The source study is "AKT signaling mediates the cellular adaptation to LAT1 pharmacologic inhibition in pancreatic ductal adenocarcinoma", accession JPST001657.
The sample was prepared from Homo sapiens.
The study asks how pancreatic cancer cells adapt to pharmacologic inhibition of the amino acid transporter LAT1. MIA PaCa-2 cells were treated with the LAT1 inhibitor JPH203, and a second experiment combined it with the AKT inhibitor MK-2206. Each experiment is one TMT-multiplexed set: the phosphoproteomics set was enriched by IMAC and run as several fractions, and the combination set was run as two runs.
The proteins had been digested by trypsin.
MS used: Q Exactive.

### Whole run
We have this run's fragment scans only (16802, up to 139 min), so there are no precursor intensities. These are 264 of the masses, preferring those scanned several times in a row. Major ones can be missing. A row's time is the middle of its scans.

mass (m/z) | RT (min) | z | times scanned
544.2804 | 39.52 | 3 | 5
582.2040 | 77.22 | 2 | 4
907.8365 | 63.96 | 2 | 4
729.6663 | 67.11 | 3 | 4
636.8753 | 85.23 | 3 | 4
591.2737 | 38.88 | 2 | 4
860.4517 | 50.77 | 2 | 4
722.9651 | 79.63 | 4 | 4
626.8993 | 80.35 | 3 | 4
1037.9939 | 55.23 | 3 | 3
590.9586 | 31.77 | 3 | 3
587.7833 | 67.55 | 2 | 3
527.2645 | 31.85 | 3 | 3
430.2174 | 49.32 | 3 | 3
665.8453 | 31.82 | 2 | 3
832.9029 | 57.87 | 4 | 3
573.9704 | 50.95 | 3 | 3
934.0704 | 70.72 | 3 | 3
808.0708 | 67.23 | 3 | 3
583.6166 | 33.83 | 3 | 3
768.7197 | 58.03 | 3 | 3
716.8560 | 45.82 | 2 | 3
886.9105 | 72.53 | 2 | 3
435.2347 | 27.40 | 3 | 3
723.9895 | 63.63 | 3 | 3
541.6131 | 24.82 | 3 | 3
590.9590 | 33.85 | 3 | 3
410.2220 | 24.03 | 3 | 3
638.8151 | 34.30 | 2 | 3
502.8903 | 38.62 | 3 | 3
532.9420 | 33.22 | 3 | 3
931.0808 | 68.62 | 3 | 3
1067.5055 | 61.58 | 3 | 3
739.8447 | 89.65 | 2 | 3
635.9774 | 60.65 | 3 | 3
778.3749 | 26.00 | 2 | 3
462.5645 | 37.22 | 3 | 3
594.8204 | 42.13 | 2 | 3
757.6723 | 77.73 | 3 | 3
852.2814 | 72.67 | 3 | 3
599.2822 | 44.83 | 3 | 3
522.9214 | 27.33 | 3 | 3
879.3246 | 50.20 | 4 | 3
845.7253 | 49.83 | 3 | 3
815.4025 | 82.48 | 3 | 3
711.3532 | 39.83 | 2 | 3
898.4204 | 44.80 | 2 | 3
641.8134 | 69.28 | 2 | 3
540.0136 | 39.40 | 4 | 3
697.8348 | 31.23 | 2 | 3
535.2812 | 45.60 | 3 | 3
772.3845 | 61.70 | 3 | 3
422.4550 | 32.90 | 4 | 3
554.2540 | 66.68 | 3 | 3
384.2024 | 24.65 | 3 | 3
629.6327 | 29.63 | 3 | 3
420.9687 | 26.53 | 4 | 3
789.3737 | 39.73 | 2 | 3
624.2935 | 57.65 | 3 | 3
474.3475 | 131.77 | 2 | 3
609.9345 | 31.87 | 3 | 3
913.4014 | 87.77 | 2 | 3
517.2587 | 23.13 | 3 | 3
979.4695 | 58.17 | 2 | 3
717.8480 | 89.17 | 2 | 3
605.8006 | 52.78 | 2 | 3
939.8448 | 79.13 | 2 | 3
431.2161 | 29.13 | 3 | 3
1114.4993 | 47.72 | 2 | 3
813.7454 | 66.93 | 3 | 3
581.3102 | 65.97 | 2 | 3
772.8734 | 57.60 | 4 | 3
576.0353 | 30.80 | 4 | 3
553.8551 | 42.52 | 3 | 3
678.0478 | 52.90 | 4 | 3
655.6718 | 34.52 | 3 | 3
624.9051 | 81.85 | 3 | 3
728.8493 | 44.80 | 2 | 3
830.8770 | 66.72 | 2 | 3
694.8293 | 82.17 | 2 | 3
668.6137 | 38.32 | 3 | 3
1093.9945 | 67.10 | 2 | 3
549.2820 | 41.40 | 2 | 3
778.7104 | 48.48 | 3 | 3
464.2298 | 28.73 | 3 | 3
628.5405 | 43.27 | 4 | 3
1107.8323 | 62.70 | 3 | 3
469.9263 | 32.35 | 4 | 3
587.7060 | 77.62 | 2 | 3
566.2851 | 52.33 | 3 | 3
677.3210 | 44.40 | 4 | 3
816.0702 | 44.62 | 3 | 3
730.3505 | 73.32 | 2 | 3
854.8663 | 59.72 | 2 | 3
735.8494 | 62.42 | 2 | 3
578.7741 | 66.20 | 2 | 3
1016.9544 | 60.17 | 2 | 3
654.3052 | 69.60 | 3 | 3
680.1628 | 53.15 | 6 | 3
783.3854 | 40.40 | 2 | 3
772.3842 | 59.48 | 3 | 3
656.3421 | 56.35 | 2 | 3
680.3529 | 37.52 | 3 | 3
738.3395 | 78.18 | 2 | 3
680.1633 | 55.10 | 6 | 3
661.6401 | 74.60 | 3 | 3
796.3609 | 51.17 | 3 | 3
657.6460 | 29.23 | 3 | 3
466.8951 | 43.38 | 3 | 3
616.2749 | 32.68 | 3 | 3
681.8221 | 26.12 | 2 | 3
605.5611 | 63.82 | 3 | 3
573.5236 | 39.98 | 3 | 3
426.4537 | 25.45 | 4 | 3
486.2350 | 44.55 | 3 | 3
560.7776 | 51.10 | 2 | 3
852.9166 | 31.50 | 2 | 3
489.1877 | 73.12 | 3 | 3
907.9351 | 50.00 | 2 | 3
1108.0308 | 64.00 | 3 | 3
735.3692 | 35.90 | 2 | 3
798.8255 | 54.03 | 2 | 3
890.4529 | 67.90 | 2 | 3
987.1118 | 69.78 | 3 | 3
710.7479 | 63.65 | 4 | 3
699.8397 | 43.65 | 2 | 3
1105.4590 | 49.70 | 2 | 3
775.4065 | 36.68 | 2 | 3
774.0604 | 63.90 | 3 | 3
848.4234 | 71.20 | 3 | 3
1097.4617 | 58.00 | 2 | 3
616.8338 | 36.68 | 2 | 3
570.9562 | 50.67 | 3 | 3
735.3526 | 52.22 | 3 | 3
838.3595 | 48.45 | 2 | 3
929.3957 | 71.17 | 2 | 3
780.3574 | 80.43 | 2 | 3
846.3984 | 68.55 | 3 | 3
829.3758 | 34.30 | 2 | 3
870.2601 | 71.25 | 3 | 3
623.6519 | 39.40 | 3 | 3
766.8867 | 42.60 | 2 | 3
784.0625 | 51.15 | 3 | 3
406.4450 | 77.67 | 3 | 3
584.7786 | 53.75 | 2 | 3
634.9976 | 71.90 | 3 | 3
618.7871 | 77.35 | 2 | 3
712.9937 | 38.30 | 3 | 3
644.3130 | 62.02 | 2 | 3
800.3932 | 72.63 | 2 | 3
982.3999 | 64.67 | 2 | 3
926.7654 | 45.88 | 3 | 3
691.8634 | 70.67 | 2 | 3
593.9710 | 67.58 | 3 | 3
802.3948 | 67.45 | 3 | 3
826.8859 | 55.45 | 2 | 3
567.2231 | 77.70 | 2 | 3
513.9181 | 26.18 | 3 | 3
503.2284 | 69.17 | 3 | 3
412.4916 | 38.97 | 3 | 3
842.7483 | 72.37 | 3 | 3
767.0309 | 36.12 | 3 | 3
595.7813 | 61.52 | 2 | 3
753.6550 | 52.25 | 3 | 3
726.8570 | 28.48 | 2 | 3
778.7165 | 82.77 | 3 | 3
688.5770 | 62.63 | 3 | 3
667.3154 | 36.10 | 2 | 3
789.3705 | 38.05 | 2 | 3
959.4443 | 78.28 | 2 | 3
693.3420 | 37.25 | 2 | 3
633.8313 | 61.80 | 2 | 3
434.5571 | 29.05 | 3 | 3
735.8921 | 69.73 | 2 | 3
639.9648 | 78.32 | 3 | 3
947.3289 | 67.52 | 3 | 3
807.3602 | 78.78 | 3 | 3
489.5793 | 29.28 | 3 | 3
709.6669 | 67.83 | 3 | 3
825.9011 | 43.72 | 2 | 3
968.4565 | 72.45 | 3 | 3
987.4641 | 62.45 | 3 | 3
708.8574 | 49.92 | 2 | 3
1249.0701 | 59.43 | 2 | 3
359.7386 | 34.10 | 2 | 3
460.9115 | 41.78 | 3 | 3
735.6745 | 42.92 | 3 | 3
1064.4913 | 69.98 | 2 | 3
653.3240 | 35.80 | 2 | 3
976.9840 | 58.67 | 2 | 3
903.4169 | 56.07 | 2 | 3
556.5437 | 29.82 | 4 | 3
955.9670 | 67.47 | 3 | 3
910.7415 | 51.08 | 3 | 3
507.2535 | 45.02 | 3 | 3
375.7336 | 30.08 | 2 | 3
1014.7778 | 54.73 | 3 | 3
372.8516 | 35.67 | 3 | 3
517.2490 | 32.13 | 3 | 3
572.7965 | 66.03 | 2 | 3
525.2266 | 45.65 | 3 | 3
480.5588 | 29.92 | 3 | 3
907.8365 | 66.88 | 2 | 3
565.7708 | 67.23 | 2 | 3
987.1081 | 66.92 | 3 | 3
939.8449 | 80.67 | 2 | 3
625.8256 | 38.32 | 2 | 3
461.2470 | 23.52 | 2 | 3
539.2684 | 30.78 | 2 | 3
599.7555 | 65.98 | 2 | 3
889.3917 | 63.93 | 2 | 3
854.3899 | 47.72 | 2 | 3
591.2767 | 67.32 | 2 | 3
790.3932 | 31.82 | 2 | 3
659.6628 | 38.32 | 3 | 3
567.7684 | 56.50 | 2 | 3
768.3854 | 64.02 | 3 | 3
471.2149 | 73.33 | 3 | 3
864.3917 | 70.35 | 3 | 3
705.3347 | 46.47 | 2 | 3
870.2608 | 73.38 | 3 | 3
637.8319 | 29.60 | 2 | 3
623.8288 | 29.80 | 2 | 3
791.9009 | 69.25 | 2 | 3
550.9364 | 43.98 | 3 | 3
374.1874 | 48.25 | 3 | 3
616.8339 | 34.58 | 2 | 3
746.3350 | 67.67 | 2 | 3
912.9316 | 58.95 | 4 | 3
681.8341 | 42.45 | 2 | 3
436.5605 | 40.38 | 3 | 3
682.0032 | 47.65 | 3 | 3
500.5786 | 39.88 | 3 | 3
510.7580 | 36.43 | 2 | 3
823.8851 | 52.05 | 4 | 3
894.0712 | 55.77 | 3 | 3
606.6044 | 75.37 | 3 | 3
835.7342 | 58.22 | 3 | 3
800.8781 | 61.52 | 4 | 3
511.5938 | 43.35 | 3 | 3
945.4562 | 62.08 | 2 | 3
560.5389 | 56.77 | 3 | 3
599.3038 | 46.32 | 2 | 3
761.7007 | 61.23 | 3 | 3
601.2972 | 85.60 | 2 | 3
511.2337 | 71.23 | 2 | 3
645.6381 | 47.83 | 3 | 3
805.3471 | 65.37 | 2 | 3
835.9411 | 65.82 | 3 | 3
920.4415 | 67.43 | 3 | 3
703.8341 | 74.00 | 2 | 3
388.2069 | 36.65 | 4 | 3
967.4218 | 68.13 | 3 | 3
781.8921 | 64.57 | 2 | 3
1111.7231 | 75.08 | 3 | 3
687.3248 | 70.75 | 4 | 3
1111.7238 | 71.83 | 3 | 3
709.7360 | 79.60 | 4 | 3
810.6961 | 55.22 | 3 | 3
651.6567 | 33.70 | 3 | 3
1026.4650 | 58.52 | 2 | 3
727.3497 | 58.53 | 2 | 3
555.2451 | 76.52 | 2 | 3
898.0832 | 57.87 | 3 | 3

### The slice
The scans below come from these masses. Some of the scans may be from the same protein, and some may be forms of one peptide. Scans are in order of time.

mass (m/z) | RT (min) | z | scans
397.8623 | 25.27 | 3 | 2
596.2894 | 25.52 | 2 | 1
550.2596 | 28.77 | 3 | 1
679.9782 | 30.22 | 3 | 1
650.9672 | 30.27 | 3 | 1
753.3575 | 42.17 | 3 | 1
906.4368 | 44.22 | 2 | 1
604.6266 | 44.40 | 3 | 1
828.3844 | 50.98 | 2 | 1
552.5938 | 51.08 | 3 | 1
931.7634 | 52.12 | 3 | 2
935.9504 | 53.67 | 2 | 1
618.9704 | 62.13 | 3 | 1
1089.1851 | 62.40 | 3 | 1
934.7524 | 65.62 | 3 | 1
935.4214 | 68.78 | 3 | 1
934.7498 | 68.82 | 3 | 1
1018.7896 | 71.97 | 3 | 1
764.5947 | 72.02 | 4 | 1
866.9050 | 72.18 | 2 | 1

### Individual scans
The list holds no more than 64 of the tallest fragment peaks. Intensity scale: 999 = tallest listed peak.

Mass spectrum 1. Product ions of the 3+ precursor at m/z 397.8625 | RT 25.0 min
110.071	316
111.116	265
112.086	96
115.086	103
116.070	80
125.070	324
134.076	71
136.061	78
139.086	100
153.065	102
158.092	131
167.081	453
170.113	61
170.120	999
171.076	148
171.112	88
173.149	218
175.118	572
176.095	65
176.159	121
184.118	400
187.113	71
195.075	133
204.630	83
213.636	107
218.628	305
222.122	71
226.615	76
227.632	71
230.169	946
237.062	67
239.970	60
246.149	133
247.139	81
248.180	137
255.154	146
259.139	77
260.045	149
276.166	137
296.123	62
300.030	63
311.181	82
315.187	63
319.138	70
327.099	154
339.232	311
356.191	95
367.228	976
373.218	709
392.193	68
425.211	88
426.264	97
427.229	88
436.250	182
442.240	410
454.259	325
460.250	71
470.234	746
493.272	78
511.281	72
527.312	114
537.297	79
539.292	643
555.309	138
Peptide: [+229.1629]-HSTPS[+79.9663]PTR
Probability: 98%
Protein: E3 SUMO-protein ligase RanBP2 (RANBP2, P49792)
Marked peaks: 110.071 [Imm-H] | 112.086 [Imm-R-NH3] | 158.092 [y1-NH3] | 175.118 [y1] | 184.118 [b1 2+] | 187.113 [y3 2+] | 218.628 [b2-H2O 2+] | 227.632 [b2 2+] | 230.169 [intact tag] | 259.139 [y2-NH3] | 276.166 [y2] | 319.138 [y5 2+] | 339.232 [a1] | 356.191 [y3-NH3] | 367.228 [b1] | 373.218 [y3] | 426.264 [a2] | 436.250 [b2-H2O] | 442.240 [y4-H3PO4] | 454.259 [b2] | 527.312 [a3] | 537.297 [b3-H2O] | 539.292 [y5-H3PO4] | 555.309 [b3]

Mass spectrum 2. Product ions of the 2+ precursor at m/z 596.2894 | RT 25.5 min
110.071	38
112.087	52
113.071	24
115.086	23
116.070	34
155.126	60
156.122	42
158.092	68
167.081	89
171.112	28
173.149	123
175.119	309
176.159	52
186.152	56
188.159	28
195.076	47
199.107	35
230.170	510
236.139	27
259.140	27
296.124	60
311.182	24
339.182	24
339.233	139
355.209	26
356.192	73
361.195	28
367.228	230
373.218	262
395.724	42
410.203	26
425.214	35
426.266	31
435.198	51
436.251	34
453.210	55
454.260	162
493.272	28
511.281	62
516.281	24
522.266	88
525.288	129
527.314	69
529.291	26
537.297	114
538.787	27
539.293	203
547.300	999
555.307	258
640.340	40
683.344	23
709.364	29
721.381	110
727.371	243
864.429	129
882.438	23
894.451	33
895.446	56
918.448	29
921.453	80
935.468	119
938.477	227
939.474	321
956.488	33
Same neutral mass as scan 1, at another charge. Recurring here: that scan's b1, b2, b3, y1 and y3.
Peptide: [+229.1629]-HSTPS[+79.9663]PTR
Probability: 99%
Protein: E3 SUMO-protein ligase RanBP2 (RANBP2, P49792)
Marked peaks: 110.071 [Imm-H] | 112.087 [Imm-R-NH3] | 158.092 [y1-NH3] | 171.112 [internal-TP-CO] | 175.119 [y1] | 199.107 [internal-TP] | 230.170 [intact tag] | 259.140 [y2-NH3] | 339.233 [a1] | 355.209 [y3-H2O] | 356.192 [y3-NH3] | 361.195 [b5-H3PO4 2+] | 367.228 [b1] | 373.218 [y3] | 426.266 [a2] | 436.251 [b2-H2O] | 454.260 [b2] | 527.314 [a3] | 537.297 [b3-H2O] | 539.293 [y5-H3PO4] | 547.300 [precursor-H3PO4 2+] | 555.307 [b3] | 640.340 [y6-H3PO4] | 721.381 [b5-H3PO4] | 727.371 [y7-H3PO4]

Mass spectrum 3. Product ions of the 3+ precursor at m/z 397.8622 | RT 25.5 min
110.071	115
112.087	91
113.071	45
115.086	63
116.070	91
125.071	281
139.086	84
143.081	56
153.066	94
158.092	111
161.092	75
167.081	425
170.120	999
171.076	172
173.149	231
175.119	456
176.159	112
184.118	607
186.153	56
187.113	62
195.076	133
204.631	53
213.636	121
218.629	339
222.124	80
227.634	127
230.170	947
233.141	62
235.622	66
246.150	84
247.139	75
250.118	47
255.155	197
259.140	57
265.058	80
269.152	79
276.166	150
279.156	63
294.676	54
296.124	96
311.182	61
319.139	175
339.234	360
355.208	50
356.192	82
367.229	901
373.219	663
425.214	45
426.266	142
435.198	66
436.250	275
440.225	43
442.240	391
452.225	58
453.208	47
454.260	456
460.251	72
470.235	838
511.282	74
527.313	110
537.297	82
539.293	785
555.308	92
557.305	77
The same neutral mass as scan 2, in a different charge state and at about the same time. The peaks in common include scan 2's b1, b2, b3, y1 and y3.
Peptide: [+229.1629]-HSTPS[+79.9663]PTR
Probability: 70%
Not ruled out: [+229.1629]-HST[+79.9663]PSPTR (25%)
Protein: E3 SUMO-protein ligase RanBP2 (RANBP2, P49792)
Marked peaks, taking the likeliest candidate: 110.071 [Imm-H] | 112.087 [Imm-R-NH3] | 158.092 [y1-NH3] | 175.119 [y1] | 184.118 [b1 2+] | 187.113 [y3 2+] | 218.629 [b2-H2O 2+] | 227.634 [b2 2+] | 230.170 [intact tag] | 259.140 [y2-NH3] | 265.058 [internal-PS[+79.9663]] | 269.152 [b3-H2O 2+] | 276.166 [y2] | 319.139 [y5 2+] | 339.234 [a1] | 355.208 [y3-H2O] | 356.192 [y3-NH3] | 367.229 [b1] | 373.219 [y3] | 426.266 [a2] | 436.250 [b2-H2O] | 442.240 [y4-H3PO4] | 454.260 [b2] | 527.313 [a3] | 537.297 [b3-H2O] | 539.293 [y5-H3PO4] | 555.308 [b3]

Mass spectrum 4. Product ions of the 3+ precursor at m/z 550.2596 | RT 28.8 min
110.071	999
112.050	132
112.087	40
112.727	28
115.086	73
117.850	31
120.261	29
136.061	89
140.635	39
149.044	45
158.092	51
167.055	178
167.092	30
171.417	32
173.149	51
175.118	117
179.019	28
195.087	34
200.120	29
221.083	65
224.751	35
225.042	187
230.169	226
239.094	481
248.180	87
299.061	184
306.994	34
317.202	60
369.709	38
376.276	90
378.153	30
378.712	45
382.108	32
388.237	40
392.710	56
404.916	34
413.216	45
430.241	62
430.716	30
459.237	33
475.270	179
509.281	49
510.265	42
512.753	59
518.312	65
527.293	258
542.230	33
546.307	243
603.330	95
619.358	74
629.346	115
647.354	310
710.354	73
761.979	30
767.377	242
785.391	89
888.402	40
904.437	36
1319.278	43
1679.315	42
Peptide: [+229.1629]-SASATHGGGS[+79.9663]PPGTR
Probability: 99%
Protein: Large proline-rich protein BAG6 (BAG6, P46379)
Marked peaks: 110.071 [Imm-H] | 112.087 [Imm-R-NH3] | 158.092 [y1-NH3] | 167.092 [internal-HG-CO] | 175.118 [y1] | 195.087 [internal-HG] | 230.169 [intact tag] | 317.202 [b1] | 388.237 [b2] | 392.710 [b6 2+] | 413.216 [y4-NH3] | 430.241 [y4] | 475.270 [b3] | 509.281 [y5-H2O] | 510.265 [y5-NH3] | 512.753 [b10-H3PO4 2+] | 518.312 [a4] | 527.293 [y5] | 546.307 [b4] | 619.358 [a5] | 629.346 [b5-H2O] | 647.354 [b5] | 710.354 [y8-H3PO4] | 767.377 [y9-H3PO4] | 904.437 [y10-H3PO4]

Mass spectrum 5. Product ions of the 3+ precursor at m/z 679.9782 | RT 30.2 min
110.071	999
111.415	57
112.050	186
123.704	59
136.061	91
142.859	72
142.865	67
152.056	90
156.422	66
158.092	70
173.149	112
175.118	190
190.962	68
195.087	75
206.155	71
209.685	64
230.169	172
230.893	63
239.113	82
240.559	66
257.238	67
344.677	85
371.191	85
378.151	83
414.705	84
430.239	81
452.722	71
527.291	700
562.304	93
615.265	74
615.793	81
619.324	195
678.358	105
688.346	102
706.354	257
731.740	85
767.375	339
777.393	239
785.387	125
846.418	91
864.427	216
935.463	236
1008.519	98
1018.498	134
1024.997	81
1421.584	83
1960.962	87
Relative to scan 4, this peptide measures about 389.16 Da heavier. Recurring here: that scan's y1, y4 and y5. Moved by the same mass: that scan's b1 to 706.354 (b6 here), b2 to 777.393 (b7 here), b3 to 864.427 (b8 here), b4 to 935.463 (b9 here).
Peptide: [+229.1629]-SSGTGSASATHGGGS[+79.9663]PPGTR
Probability: 98%
Protein: Large proline-rich protein BAG6 (BAG6, P46379)
Marked peaks: 110.071 [Imm-H] | 158.092 [y1-NH3] | 175.118 [y1] | 195.087 [internal-HG] | 230.169 [intact tag] | 239.113 [internal-TH] | 430.239 [y4] | 452.722 [y10-H3PO4 2+] | 527.291 [y5] | 562.304 [b4] | 615.793 [b12 2+] | 619.324 [b5] | 678.358 [a6] | 688.346 [b6-H2O] | 706.354 [b6] | 767.375 [y9-H3PO4] | 777.393 [b7] | 846.418 [b8-H2O] | 864.427 [b8] | 935.463 [b9] | 1018.498 [b10-H2O]

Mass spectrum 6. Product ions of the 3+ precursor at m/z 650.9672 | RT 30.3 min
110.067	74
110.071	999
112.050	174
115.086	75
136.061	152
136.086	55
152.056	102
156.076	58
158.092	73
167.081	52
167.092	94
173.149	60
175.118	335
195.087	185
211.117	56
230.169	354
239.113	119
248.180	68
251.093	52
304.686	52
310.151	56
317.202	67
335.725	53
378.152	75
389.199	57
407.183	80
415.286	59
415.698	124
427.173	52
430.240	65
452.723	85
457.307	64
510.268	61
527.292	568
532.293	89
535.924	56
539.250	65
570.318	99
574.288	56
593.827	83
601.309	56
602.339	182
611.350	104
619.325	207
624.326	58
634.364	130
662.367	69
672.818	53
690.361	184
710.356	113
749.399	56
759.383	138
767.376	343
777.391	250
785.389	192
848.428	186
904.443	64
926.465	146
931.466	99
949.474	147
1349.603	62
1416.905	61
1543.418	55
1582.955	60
Relative to scan 5, this peptide measures about 87.03 Da lighter. The peaks in common include scan 5's y1, y4 and y5. Moved by the same mass: scan 5's b5 to 532.293 (b4 here), b6 to 619.325 (b5 here), b7 to 690.361 (b6 here), b8 to 777.391 (b7 here), b9 to 848.428 (b8 here).
Peptide: [+229.1629]-SGTGSASATHGGGS[+79.9663]PPGTR
Probability: 99%
Protein: Large proline-rich protein BAG6 (BAG6, P46379)
Marked peaks: 110.071 [Imm-H] | 158.092 [y1-NH3] | 167.092 [internal-HG-CO] | 175.118 [y1] | 195.087 [internal-HG] | 211.117 [internal-TH-CO] | 230.169 [intact tag] | 239.113 [internal-TH] | 310.151 [internal-ATH] | 317.202 [b1] | 430.240 [y4] | 452.723 [y10-H3PO4 2+] | 510.268 [y5-NH3] | 527.292 [y5] | 532.293 [b4] | 601.309 [b5-H2O] | 619.325 [b5] | 662.367 [a6] | 690.361 [b6] | 710.356 [y8-H3PO4] | 749.399 [a7] | 759.383 [b7-H2O] | 767.376 [y9-H3PO4] | 777.391 [b7] | 848.428 [b8] | 904.443 [y10-H3PO4] | 931.466 [b9-H2O] | 949.474 [b9]

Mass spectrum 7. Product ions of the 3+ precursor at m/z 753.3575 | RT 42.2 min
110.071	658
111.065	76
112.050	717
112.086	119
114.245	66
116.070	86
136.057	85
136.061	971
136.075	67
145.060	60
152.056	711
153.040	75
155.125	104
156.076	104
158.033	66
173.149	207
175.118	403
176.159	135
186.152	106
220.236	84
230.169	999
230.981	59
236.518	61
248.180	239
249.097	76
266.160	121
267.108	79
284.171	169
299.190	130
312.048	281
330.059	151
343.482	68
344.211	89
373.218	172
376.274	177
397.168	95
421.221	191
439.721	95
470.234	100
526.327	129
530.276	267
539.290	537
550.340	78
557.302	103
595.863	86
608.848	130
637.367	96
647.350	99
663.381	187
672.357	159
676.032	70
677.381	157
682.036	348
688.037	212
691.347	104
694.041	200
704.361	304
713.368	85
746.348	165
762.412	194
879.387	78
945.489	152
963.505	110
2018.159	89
Peptide: [+229.1629]-NADSEIK[+229.1629]HST[+79.9663]PS[+79.9663]PTR
Probability: 90%
Not ruled out: [+229.1629]-NADSEIK[+229.1629]HS[+79.9663]TPS[+79.9663]PTR (5%)
Protein: E3 SUMO-protein ligase RanBP2 (RANBP2, P49792)
Marked peaks, taking the likeliest candidate: 110.071 [Imm-H] | 112.086 [Imm-R-NH3] | 175.118 [y1] | 230.169 [intact tag] | 344.211 [b1] | 373.218 [y3] | 530.276 [b3] | 539.290 [y5-H3PO4] | 608.848 [b7 2+] | 677.381 [b8 2+] | 746.348 [b5] | 762.412 [b10-H3PO4 2+]

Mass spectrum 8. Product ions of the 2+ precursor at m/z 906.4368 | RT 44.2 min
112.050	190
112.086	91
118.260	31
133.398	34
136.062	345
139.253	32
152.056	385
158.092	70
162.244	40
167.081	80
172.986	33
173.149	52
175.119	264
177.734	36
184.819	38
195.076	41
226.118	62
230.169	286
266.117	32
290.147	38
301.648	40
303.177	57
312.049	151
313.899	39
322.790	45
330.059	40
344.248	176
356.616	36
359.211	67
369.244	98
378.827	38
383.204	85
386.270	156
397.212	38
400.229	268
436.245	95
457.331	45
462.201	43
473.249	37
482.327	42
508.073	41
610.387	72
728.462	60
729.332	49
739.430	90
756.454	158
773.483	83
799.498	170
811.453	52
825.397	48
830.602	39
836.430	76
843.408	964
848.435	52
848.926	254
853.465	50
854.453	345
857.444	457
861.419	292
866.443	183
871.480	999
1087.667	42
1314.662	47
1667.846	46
Peptide: [+229.1629]-RLQEDPNYS[+79.9663]PQR
Probability: 99%
Protein: Large proline-rich protein BAG6 (BAG6, P46379)
Marked peaks: 112.086 [Imm-R-NH3] | 158.092 [y1-NH3] | 175.119 [y1] | 226.118 [internal-PQ] | 230.169 [intact tag] | 303.177 [y2] | 383.204 [y3-NH3] | 386.270 [b1] | 400.229 [y3] | 482.327 [b2-NH3] | 610.387 [b3-NH3] | 728.462 [a4] | 739.430 [b4-NH3] | 756.454 [b4] | 843.408 [y7-H3PO4] | 853.465 [b5-H2O] | 854.453 [b5-NH3] | 857.444 [precursor-H3PO4 2+] | 871.480 [b5] | 1314.662 [b9-H3PO4]

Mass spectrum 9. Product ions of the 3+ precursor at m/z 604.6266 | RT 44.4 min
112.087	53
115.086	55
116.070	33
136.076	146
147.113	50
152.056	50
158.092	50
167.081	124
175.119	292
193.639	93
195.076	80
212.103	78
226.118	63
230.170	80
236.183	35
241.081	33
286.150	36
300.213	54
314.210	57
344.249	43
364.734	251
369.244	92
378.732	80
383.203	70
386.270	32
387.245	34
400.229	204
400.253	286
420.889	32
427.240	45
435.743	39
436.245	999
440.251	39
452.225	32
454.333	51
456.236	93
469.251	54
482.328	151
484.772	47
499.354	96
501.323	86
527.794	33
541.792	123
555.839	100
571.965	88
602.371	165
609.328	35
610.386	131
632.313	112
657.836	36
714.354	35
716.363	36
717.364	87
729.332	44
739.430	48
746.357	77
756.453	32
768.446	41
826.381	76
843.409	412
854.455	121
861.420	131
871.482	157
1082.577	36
Same neutral mass as scan 8, in a different charge state and at about the same time. Shared peaks include scan 8's b1, b4, b5, y1 and y3.
Peptide: [+229.1629]-RLQEDPNYS[+79.9663]PQR
Probability: 99%
Protein: Large proline-rich protein BAG6 (BAG6, P46379)
Marked peaks: 112.087 [Imm-R-NH3] | 136.076 [Imm-Y] | 158.092 [y1-NH3] | 175.119 [y1] | 193.639 [b1 2+] | 212.103 [internal-PN] | 226.118 [internal-PQ] | 230.170 [intact tag] | 286.150 [y2-NH3] | 314.210 [b3 2+] | 378.732 [b4 2+] | 383.203 [y3-NH3] | 386.270 [b1] | 400.229 [y3] | 427.240 [b5-H2O 2+] | 436.245 [b5 2+] | 469.251 [y4-H3PO4] | 482.328 [b2-NH3] | 484.772 [b6 2+] | 499.354 [b2] | 541.792 [b7 2+] | 571.965 [precursor-H3PO4 3+] | 610.386 [b3-NH3] | 632.313 [y5-H3PO4] | 657.836 [b9-H3PO4 2+] | 739.430 [b4-NH3] | 746.357 [y6-H3PO4] | 756.453 [b4] | 843.409 [y7-H3PO4] | 854.455 [b5-NH3] | 871.482 [b5] | 1082.577 [b7]

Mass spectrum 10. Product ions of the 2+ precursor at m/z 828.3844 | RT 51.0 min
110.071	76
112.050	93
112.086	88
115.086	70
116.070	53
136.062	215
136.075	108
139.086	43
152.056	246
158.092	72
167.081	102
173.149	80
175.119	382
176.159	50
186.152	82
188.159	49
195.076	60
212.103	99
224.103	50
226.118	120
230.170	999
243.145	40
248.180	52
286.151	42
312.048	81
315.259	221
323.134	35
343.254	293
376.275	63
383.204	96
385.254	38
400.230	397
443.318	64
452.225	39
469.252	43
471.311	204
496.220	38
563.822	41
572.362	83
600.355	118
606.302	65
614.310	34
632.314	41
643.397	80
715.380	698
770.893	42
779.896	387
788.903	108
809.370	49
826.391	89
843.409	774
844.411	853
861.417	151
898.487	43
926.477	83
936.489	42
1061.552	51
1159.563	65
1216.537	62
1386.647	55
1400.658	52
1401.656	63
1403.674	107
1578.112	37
Against scan 9, the neutral mass is about 156.10 Da lighter. The peaks in common include scan 9's y1 and y3. Shifted by that mass: that scan's b2 to 343.254 (b1 here), b4 to 600.355 (b3 here), b5 to 715.380 (b4 here), b7 to 926.477 (b6 here).
Peptide: [+229.1629]-LQEDPNYS[+79.9663]PQR
Probability: 99%
Protein: Large proline-rich protein BAG6 (BAG6, P46379)
Marked peaks: 112.086 [Imm-R-NH3] | 136.075 [Imm-Y] | 158.092 [y1-NH3] | 175.119 [y1] | 212.103 [internal-PN] | 226.118 [internal-PQ] | 230.170 [intact tag] | 286.151 [y2-NH3] | 315.259 [a1] | 343.254 [b1] | 383.204 [y3-NH3] | 400.230 [y3] | 443.318 [a2] | 469.252 [y4-H3PO4] | 471.311 [b2] | 572.362 [a3] | 600.355 [b3] | 632.314 [y5-H3PO4] | 715.380 [b4] | 843.409 [y7-H3PO4] | 898.487 [a6] | 926.477 [b6]

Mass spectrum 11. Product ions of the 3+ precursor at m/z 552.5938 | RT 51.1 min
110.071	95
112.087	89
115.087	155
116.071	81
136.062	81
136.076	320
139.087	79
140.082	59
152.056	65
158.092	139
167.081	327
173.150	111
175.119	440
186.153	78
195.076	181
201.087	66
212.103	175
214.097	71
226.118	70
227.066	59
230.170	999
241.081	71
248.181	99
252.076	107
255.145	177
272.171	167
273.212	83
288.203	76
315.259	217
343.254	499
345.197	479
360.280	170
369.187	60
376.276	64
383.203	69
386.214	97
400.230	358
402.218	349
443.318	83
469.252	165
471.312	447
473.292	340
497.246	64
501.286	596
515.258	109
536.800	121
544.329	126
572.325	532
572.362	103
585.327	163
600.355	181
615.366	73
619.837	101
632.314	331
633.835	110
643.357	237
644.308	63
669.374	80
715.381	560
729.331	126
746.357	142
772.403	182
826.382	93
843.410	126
Same neutral mass as scan 10, at another charge and at about the same time. Recurring here: that scan's b1, b2, b3, b4, y1 and y3.
Peptide: [+229.1629]-LQEDPNYS[+79.9663]PQR
Probability: 99%
Protein: Large proline-rich protein BAG6 (BAG6, P46379)
Marked peaks: 112.087 [Imm-R-NH3] | 136.076 [Imm-Y] | 158.092 [y1-NH3] | 175.119 [y1] | 230.170 [intact tag] | 315.259 [a1] | 343.254 [b1] | 383.203 [y3-NH3] | 400.230 [y3] | 443.318 [a2] | 469.252 [y4-H3PO4] | 471.312 [b2] | 572.362 [a3] | 600.355 [b3] | 632.314 [y5-H3PO4] | 715.381 [b4] | 746.357 [y6-H3PO4] | 843.410 [y7-H3PO4]

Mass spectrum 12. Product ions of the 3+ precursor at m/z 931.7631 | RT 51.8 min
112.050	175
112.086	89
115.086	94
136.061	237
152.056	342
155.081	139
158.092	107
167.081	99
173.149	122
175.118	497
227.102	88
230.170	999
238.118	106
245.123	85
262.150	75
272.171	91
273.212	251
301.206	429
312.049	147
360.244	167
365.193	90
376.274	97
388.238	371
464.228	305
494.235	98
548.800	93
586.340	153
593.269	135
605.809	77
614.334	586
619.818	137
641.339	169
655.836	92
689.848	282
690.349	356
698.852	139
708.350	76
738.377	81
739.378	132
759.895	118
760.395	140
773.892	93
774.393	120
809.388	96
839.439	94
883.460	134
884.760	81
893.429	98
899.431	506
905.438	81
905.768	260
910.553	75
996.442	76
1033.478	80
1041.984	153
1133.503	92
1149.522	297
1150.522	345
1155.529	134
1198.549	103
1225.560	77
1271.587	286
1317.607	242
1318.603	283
Peptide: [+229.1629]-ASPEPQRENAS[+79.9663]PAPGTTAEEAMSR
Probability: 99%
Protein: Large proline-rich protein BAG6 (BAG6, P46379)
Marked peaks: 112.086 [Imm-R-NH3] | 158.092 [y1-NH3] | 175.118 [y1] | 230.170 [intact tag] | 245.123 [y2-NH3] | 262.150 [y2] | 273.212 [a1] | 301.206 [b1] | 360.244 [a2] | 388.238 [b2] | 464.228 [y4] | 586.340 [a4] | 593.269 [y5] | 614.334 [b4] | 619.818 [b9 2+] | 689.848 [b11-H3PO4 2+] | 690.349 [b11-H3PO4 2+ iso1] | 738.377 [b12-H3PO4 2+] | 773.892 [b13-H3PO4 2+] | 774.393 [b13-H3PO4 2+ iso1] | 839.439 [b6] | 1149.522 [y11] | 1150.522 [y11 iso1] | 1317.607 [y13] | 1318.603 [y13 iso1]

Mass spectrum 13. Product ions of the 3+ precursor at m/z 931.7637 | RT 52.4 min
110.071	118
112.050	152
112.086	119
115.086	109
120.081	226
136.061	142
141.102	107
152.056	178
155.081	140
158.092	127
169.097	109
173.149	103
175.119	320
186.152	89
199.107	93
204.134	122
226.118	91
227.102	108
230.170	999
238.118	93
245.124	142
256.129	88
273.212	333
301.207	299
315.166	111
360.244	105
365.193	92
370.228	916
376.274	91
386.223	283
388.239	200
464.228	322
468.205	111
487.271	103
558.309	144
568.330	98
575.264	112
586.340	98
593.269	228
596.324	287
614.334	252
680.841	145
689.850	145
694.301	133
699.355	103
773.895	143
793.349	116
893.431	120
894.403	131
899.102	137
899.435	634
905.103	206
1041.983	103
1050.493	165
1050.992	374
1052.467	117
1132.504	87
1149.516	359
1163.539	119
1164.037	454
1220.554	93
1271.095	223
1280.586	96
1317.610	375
The same precursor as scan 12. A modification may sit on another residue here, which would move the fragments between the two sites. The peaks in common include scan 12's b1, y1, y4, y5, y11 and y13.
Peptide: [+229.1629]-AS[+79.9663]PEPQRENASPAPGTTAEEAMSR
Probability: 99%
Protein: Large proline-rich protein BAG6 (BAG6, P46379)
Marked peaks: 112.086 [Imm-R-NH3] | 141.102 [internal-PA-CO] | 155.081 [internal-PG] | 158.092 [y1-NH3] | 169.097 [internal-PA] | 175.119 [y1] | 199.107 [internal-PE-CO] | 226.118 [internal-PQ] | 227.102 [internal-PE] | 230.170 [intact tag] | 238.118 [internal-ASP-H2O] | 245.124 [y2-NH3] | 256.129 [internal-ASP] | 273.212 [a1] | 301.207 [b1] | 370.228 [b2-H3PO4] | 464.228 [y4] | 468.205 [b2] | 575.264 [y11 2+] | 593.269 [y5] | 596.324 [b4-H3PO4] | 689.850 [b11-H3PO4 2+] | 694.301 [b4] | 773.895 [b13-H3PO4 2+] | 793.349 [y7] | 894.403 [y8] | 899.102 [precursor-H3PO4 3+] | 1041.983 [y20-NH3 2+] | 1050.493 [y20 2+] | 1050.992 [y20 2+ iso1] | 1052.467 [y10] | 1149.516 [y11] | 1163.539 [y22 2+] | 1220.554 [y12] | 1317.610 [y13]

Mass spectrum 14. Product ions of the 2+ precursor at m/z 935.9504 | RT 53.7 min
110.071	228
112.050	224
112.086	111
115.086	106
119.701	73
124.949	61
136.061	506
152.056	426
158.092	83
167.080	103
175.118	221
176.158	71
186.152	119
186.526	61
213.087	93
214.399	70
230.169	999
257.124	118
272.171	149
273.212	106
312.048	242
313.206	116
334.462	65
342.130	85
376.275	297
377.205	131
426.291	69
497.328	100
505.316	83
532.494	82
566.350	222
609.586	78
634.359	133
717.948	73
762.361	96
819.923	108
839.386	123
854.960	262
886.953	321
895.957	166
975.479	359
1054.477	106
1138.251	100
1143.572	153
Peptide: [+229.1629]-M[+15.9949]LAS[+79.9663]PAPEDEEK[+229.1629]
Probability: 99%
Protein: TBC1 domain family member 16 (TBC1D16, Q8TBP0)
Marked peaks: 230.169 [intact tag] | 376.275 [y1] | 377.205 [b1] | 426.291 [b2-CH4SO] | 497.328 [b3-CH4SO] | 505.316 [y2] | 634.359 [y3] | 886.953 [precursor-H3PO4 2+] | 975.479 [y6] | 1143.572 [y8]

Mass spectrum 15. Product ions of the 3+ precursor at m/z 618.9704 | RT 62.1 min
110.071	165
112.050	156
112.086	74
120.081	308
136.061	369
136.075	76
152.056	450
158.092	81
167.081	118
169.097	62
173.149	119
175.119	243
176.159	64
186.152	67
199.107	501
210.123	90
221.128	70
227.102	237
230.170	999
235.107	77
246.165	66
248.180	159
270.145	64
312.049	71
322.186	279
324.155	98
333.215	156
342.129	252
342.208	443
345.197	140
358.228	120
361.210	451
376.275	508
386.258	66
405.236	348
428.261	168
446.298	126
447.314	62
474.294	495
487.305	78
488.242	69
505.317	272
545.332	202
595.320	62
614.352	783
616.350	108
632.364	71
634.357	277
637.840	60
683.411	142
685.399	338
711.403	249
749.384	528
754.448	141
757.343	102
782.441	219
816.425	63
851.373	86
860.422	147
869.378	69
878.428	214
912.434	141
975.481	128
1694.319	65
Against scan 14, this peptide measures about 16.00 Da lighter. The peaks in common include that scan's y1, y2, y3 and y6. Moved by the same mass: that scan's b1 to 361.210.
Peptide: [+229.1629]-MLAS[+79.9663]PAPEDEEK[+229.1629]
Probability: 99%
Protein: TBC1 domain family member 16 (TBC1D16, Q8TBP0)
Marked peaks: 230.170 [intact tag] | 333.215 [a1] | 342.129 [internal-PED] | 361.210 [b1] | 376.275 [y1] | 446.298 [a2] | 474.294 [b2] | 487.305 [y2-H2O] | 488.242 [y6 2+] | 505.317 [y2] | 545.332 [b3] | 614.352 [b4-H3PO4] | 616.350 [y3-H2O] | 634.357 [y3] | 711.403 [b5-H3PO4] | 749.384 [y4] | 782.441 [b6-H3PO4] | 860.422 [y5-H2O] | 878.428 [y5] | 975.481 [y6]

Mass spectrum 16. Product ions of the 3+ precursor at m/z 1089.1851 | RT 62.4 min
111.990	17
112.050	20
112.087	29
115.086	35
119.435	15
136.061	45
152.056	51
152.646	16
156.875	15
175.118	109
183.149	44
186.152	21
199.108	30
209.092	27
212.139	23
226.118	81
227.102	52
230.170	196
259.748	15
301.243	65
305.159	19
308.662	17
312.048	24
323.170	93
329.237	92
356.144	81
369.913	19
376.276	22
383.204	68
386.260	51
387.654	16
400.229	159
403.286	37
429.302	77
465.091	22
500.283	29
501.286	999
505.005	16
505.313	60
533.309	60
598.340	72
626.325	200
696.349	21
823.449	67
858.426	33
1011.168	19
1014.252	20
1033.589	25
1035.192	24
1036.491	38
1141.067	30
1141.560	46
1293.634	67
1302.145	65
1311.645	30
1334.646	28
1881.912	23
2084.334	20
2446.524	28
Peptide: [+229.1629]-VGDPPQPLPEEPM[+15.9949]EVQGAERAS[+79.9663]PEPQR
Probability: 90%
Protein: Large proline-rich protein BAG6 (BAG6, P46379)
Marked peaks: 112.087 [Imm-R-NH3] | 175.118 [y1] | 199.108 [internal-PE-CO] | 209.092 [internal-PE-H2O] | 226.118 [internal-PQ] | 227.102 [internal-PE] | 230.170 [intact tag] | 301.243 [a1] | 323.170 [internal-PPQ] | 329.237 [b1] | 356.144 [internal-PEE] | 383.204 [y3-NH3] | 386.260 [b2] | 400.229 [y3] | 501.286 [b3] | 533.309 [internal-PPQPL] | 598.340 [b4] | 626.325 [y5] | 823.449 [b6] | 1033.589 [b8]

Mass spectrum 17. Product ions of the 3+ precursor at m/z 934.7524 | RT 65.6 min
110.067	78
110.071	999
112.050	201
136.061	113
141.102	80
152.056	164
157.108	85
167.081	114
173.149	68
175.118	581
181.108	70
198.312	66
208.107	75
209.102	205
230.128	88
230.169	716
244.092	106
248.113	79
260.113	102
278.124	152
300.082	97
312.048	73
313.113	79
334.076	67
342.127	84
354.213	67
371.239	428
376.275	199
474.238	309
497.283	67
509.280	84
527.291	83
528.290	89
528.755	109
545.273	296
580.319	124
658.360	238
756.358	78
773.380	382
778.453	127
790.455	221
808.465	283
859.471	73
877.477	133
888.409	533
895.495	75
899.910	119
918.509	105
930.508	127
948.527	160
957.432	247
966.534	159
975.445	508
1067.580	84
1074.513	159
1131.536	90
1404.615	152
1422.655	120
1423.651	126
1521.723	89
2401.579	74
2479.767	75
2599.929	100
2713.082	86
Peptide: [+229.1629]-EDALDDSVSSSS[+79.9663]VHASPLASS[+79.9663]PVR
Probability: 30%
Not ruled out: [+229.1629]-EDALDDSVSSS[+79.9663]SVHASPLASS[+79.9663]PVR (20%); [+229.1629]-EDALDDSVSS[+79.9663]SSVHASPLASS[+79.9663]PVR (20%); [+229.1629]-EDALDDSVS[+79.9663]SSSVHASPLASS[+79.9663]PVR (15%)
Protein: E3 SUMO-protein ligase RanBP2 (RANBP2, P49792) (or a close relative)
Marked peaks, taking the likeliest candidate: 110.071 [Imm-H] | 157.108 [y1-H2O] | 175.118 [y1] | 181.108 [internal-HA-CO] | 209.102 [internal-HA] | 230.169 [intact tag] | 354.213 [y3-NH3] | 371.239 [y3] | 474.238 [b2] | 527.291 [y5-H3PO4] | 545.273 [b3] | 658.360 [b4] | 773.380 [b5] | 808.465 [y8-H3PO4] | 888.409 [b6] | 895.495 [y9-H3PO4] | 899.910 [b16-H3PO4 2+] | 957.432 [b7-H2O] | 966.534 [y10-H3PO4] | 975.445 [b7] | 1074.513 [b8] | 1404.615 [b12-H3PO4]

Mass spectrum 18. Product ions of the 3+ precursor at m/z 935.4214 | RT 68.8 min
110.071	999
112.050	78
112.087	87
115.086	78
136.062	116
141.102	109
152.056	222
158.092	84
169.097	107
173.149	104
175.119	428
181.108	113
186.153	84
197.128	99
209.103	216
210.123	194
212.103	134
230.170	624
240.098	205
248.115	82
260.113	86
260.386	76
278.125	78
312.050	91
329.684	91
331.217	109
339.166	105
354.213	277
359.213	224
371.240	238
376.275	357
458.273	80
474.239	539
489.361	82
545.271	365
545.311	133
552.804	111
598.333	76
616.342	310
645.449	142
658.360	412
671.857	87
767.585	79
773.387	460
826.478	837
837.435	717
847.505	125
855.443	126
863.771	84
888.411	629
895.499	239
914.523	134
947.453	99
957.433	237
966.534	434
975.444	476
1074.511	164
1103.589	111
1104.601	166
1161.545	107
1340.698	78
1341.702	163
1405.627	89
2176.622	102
Peptide: [+229.1629]-EDALDDSVSSSS[+79.9663]VHAS[+79.9663]PLASSPVR at M+2
Probability: 45%
Not ruled out: [+229.1629]-EDALDDSVSSS[+79.9663]SVHAS[+79.9663]PLASSPVR at M+2 (30%); [+229.1629]-EDALDDSVSS[+79.9663]SSVHAS[+79.9663]PLASSPVR at M+2 (20%)
Protein: E3 SUMO-protein ligase RanBP2 (RANBP2, P49792) (or a close relative)
Marked peaks, taking the likeliest candidate: 110.071 [Imm-H] | 112.087 [Imm-R-NH3] | 158.092 [y1-NH3] | 175.119 [y1] | 181.108 [internal-HA-CO] | 197.128 [internal-PV] | 209.103 [internal-HA] | 230.170 [intact tag] | 331.217 [a1] | 354.213 [y3-NH3] | 359.213 [b1] | 371.240 [y3] | 458.273 [y4] | 474.239 [b2] | 545.271 [b3] | 598.333 [y6-H2O] | 616.342 [y6] | 658.360 [b4] | 773.387 [b5] | 826.478 [y8] | 888.411 [b6] | 895.499 [y9-H3PO4] | 947.453 [a7] | 957.433 [b7-H2O] | 966.534 [y10-H3PO4] | 975.444 [b7] | 1074.511 [b8] | 1103.589 [y11-H3PO4] | 1104.601 [y11-H3PO4 iso1] | 1161.545 [b9]

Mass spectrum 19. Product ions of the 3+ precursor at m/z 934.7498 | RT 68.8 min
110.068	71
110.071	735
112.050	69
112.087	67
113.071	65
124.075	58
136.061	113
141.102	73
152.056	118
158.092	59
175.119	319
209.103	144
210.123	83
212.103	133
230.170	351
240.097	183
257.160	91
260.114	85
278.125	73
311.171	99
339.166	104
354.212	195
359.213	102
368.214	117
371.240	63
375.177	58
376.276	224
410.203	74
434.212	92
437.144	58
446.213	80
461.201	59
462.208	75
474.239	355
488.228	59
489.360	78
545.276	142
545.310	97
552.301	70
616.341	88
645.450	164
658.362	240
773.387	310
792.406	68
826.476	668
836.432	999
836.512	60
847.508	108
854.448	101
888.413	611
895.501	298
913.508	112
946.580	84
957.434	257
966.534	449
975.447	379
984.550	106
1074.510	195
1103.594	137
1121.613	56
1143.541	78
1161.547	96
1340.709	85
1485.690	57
Peptide: [+229.1629]-EDALDDSVSSSS[+79.9663]VHAS[+79.9663]PLASSPVR
Probability: 45%
Not ruled out: [+229.1629]-EDALDDSVSSS[+79.9663]SVHAS[+79.9663]PLASSPVR (35%); [+229.1629]-EDALDDSVSS[+79.9663]SSVHAS[+79.9663]PLASSPVR (15%)
Protein: E3 SUMO-protein ligase RanBP2 (RANBP2, P49792) (or a close relative)
Marked peaks, taking the likeliest candidate: 110.071 [Imm-H] | 112.087 [Imm-R-NH3] | 158.092 [y1-NH3] | 175.119 [y1] | 209.103 [internal-HA] | 230.170 [intact tag] | 257.160 [y2-NH3] | 354.212 [y3-NH3] | 359.213 [b1] | 371.240 [y3] | 474.239 [b2] | 545.276 [b3] | 552.301 [y11-H3PO4 2+] | 616.341 [y6] | 658.362 [b4] | 773.387 [b5] | 826.476 [y8] | 888.413 [b6] | 895.501 [y9-H3PO4] | 957.434 [b7-H2O] | 966.534 [y10-H3PO4] | 975.447 [b7] | 1074.510 [b8] | 1103.594 [y11-H3PO4] | 1143.541 [b9-H2O] | 1161.547 [b9]

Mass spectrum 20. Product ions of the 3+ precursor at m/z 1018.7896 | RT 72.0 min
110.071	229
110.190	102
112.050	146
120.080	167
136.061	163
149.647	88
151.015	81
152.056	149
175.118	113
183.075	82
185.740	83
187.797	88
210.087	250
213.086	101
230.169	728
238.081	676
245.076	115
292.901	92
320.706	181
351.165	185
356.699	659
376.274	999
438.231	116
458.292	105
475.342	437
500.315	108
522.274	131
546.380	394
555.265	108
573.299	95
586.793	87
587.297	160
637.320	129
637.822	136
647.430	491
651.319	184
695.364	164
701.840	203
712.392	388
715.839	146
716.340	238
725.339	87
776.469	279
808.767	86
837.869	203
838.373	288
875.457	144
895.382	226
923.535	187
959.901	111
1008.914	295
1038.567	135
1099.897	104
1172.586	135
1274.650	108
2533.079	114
Peptide: [+229.1629]-NRPDYVS[+79.9663]EEEEDDEDFETAVK[+229.1629]
Probability: 99%
Protein: E3 SUMO-protein ligase RanBP2 (RANBP2, P49792)
Marked peaks: 120.080 [Imm-F] | 213.086 [internal-PD] | 230.169 [intact tag] | 245.076 [internal-ED] | 356.699 [b4 2+] | 376.274 [y1] | 438.231 [b5 2+] | 475.342 [y2] | 500.315 [b2] | 522.274 [b7-H3PO4 2+] | 546.380 [y3] | 586.793 [b8-H3PO4 2+] | 647.430 [y4] | 651.319 [b9-H3PO4 2+] | 695.364 [b4-NH3] | 712.392 [b4] | 715.839 [b10-H3PO4 2+] | 716.340 [b10-H3PO4 2+ iso1] | 776.469 [y5] | 837.869 [b12-H3PO4 2+] | 838.373 [b12-H3PO4 2+ iso1] | 875.457 [b5] | 895.382 [b13-H3PO4 2+] | 923.535 [y6] | 959.901 [b14-H3PO4 2+] | 1038.567 [y7] | 1172.586 [b8-H3PO4]

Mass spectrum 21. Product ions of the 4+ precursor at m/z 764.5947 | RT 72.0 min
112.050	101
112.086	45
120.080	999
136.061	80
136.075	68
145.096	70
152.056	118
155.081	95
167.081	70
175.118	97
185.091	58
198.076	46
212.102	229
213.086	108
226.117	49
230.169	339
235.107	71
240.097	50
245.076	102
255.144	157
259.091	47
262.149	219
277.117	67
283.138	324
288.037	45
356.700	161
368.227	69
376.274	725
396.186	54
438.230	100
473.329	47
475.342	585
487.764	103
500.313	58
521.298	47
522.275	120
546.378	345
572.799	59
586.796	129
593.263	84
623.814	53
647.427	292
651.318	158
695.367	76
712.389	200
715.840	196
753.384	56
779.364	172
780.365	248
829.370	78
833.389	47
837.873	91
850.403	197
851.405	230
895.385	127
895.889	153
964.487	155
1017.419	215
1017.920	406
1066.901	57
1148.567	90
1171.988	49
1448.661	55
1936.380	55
Peptide: [+229.1629]-NRPDYVS[+79.9663]EEEEDDEDFETAVK[+229.1629] at M+1
Probability: 95%
Protein: E3 SUMO-protein ligase RanBP2 (RANBP2, P49792)
Marked peaks: 112.086 [Imm-R-NH3] | 120.080 [Imm-F] | 136.075 [Imm-Y] | 185.091 [internal-PD-CO] | 213.086 [internal-PD] | 230.169 [intact tag] | 245.076 [internal-ED] | 259.091 [internal-EE] | 277.117 [internal-FE] | 356.700 [b4 2+] | 376.274 [y1] | 438.230 [b5 2+] | 475.342 [y2] | 487.764 [b6 2+] | 500.313 [b2] | 522.275 [b7-H3PO4 2+] | 546.378 [y3] | 586.796 [b8-H3PO4 2+] | 647.427 [y4] | 651.318 [b9-H3PO4 2+] | 695.367 [b4-NH3] | 712.389 [b4] | 715.840 [b10-H3PO4 2+] | 780.365 [b11-H3PO4 2+] | 837.873 [b12-H3PO4 2+] | 895.385 [b13-H3PO4 2+] | 895.889 [b13-H3PO4 2+ iso1] | 1017.419 [b15-H3PO4 2+] | 1017.920 [b15-H3PO4 2+ iso1] | 1171.988 [y17 2+]

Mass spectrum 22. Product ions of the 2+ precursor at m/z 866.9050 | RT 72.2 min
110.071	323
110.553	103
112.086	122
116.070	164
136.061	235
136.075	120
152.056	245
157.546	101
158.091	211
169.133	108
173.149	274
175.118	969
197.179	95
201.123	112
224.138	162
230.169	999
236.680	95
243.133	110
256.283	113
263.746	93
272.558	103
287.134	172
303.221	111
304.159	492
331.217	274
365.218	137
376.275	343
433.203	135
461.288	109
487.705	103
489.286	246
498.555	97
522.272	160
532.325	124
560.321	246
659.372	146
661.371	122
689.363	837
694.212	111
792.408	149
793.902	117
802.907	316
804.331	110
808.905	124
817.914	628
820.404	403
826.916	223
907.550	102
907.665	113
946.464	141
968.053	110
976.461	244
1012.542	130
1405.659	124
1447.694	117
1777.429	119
Peptide: [+229.1629]-TGTAEMSS[+79.9663]ILEER
Probability: 90%
Not ruled out: [+229.1629]-TGTAEMS[+79.9663]SILEER (10%)
Protein: ATP synthase F(1) complex subunit alpha, mitochondrial (ATP5F1A, P25705)
Marked peaks, taking the likeliest candidate: 112.086 [Imm-R-NH3] | 158.091 [y1-NH3] | 175.118 [y1] | 230.169 [intact tag] | 243.133 [internal-LE] | 287.134 [y2-NH3] | 303.221 [a1] | 304.159 [y2] | 331.217 [b1] | 433.203 [y3] | 461.288 [a3] | 489.286 [b3] | 532.325 [a4] | 560.321 [b4] | 659.372 [y5] | 661.371 [a5] | 689.363 [b5] | 792.408 [a6] | 817.914 [precursor-H3PO4 2+] | 820.404 [b6] | 946.464 [y8-H3PO4] | 976.461 [b8-H3PO4]

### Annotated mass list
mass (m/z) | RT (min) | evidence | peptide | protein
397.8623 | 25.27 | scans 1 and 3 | [+229.1629]-HSTPS[+79.9663]PTR | RANBP2
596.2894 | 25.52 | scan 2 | [+229.1629]-HSTPS[+79.9663]PTR | RANBP2
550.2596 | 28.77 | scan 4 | [+229.1629]-SASATHGGGS[+79.9663]PPGTR | BAG6
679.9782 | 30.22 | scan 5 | [+229.1629]-SSGTGSASATHGGGS[+79.9663]PPGTR | BAG6
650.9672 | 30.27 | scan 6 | [+229.1629]-SGTGSASATHGGGS[+79.9663]PPGTR | BAG6
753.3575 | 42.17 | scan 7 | [+229.1629]-NADSEIK[+229.1629]HST[+79.9663]PS[+79.9663]PTR (site uncertain) | RANBP2
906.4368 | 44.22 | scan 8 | [+229.1629]-RLQEDPNYS[+79.9663]PQR | BAG6
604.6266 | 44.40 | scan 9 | [+229.1629]-RLQEDPNYS[+79.9663]PQR | BAG6
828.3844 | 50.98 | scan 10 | [+229.1629]-LQEDPNYS[+79.9663]PQR | BAG6
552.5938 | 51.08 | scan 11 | [+229.1629]-LQEDPNYS[+79.9663]PQR | BAG6
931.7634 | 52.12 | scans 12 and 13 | [+229.1629]-ASPEPQRENAS[+79.9663]PAPGTTAEEAMSR | BAG6
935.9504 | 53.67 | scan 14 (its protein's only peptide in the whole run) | [+229.1629]-M[+15.9949]LAS[+79.9663]PAPEDEEK[+229.1629] | TBC1D16 (rests on one peptide)
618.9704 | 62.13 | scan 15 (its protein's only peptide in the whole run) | [+229.1629]-MLAS[+79.9663]PAPEDEEK[+229.1629] | TBC1D16 (rests on one peptide)
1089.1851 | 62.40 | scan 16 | [+229.1629]-VGDPPQPLPEEPM[+15.9949]EVQGAERAS[+79.9663]PEPQR | BAG6
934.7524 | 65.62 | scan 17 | [+229.1629]-EDALDDSVSSSS[+79.9663]VHASPLASS[+79.9663]PVR (site uncertain) | RANBP2 (or a close relative)
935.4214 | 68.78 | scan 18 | [+229.1629]-EDALDDSVSSSS[+79.9663]VHAS[+79.9663]PLASSPVR at M+2 (site uncertain) | RANBP2 (or a close relative)
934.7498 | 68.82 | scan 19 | [+229.1629]-EDALDDSVSSSS[+79.9663]VHAS[+79.9663]PLASSPVR (site uncertain) | RANBP2 (or a close relative)
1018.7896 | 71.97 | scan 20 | [+229.1629]-NRPDYVS[+79.9663]EEEEDDEDFETAVK[+229.1629] | RANBP2
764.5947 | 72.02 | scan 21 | [+229.1629]-NRPDYVS[+79.9663]EEEEDDEDFETAVK[+229.1629] at M+1 | RANBP2
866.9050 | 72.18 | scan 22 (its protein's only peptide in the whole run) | [+229.1629]-TGTAEMSS[+79.9663]ILEER (site uncertain) | ATP5F1A (rests on one peptide)

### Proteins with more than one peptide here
- Scans 1, 2, 3, 7, 17, 18, 19, 20 and 21: 4 peptides of E3 SUMO-protein ligase RanBP2 (RANBP2, P49792). These scans cover residues 770-784, 2231-2254 and 2662-2682 of its 3224 residues. 1 of the peptides could also come from a close relative.
- Scans 4, 5, 6, 8, 9, 10, 11, 12, 13 and 16: 7 peptides of Large proline-rich protein BAG6 (BAG6, P46379). These scans cover residues 99-118, 943-986 and 1109-1120 of its 1132 residues.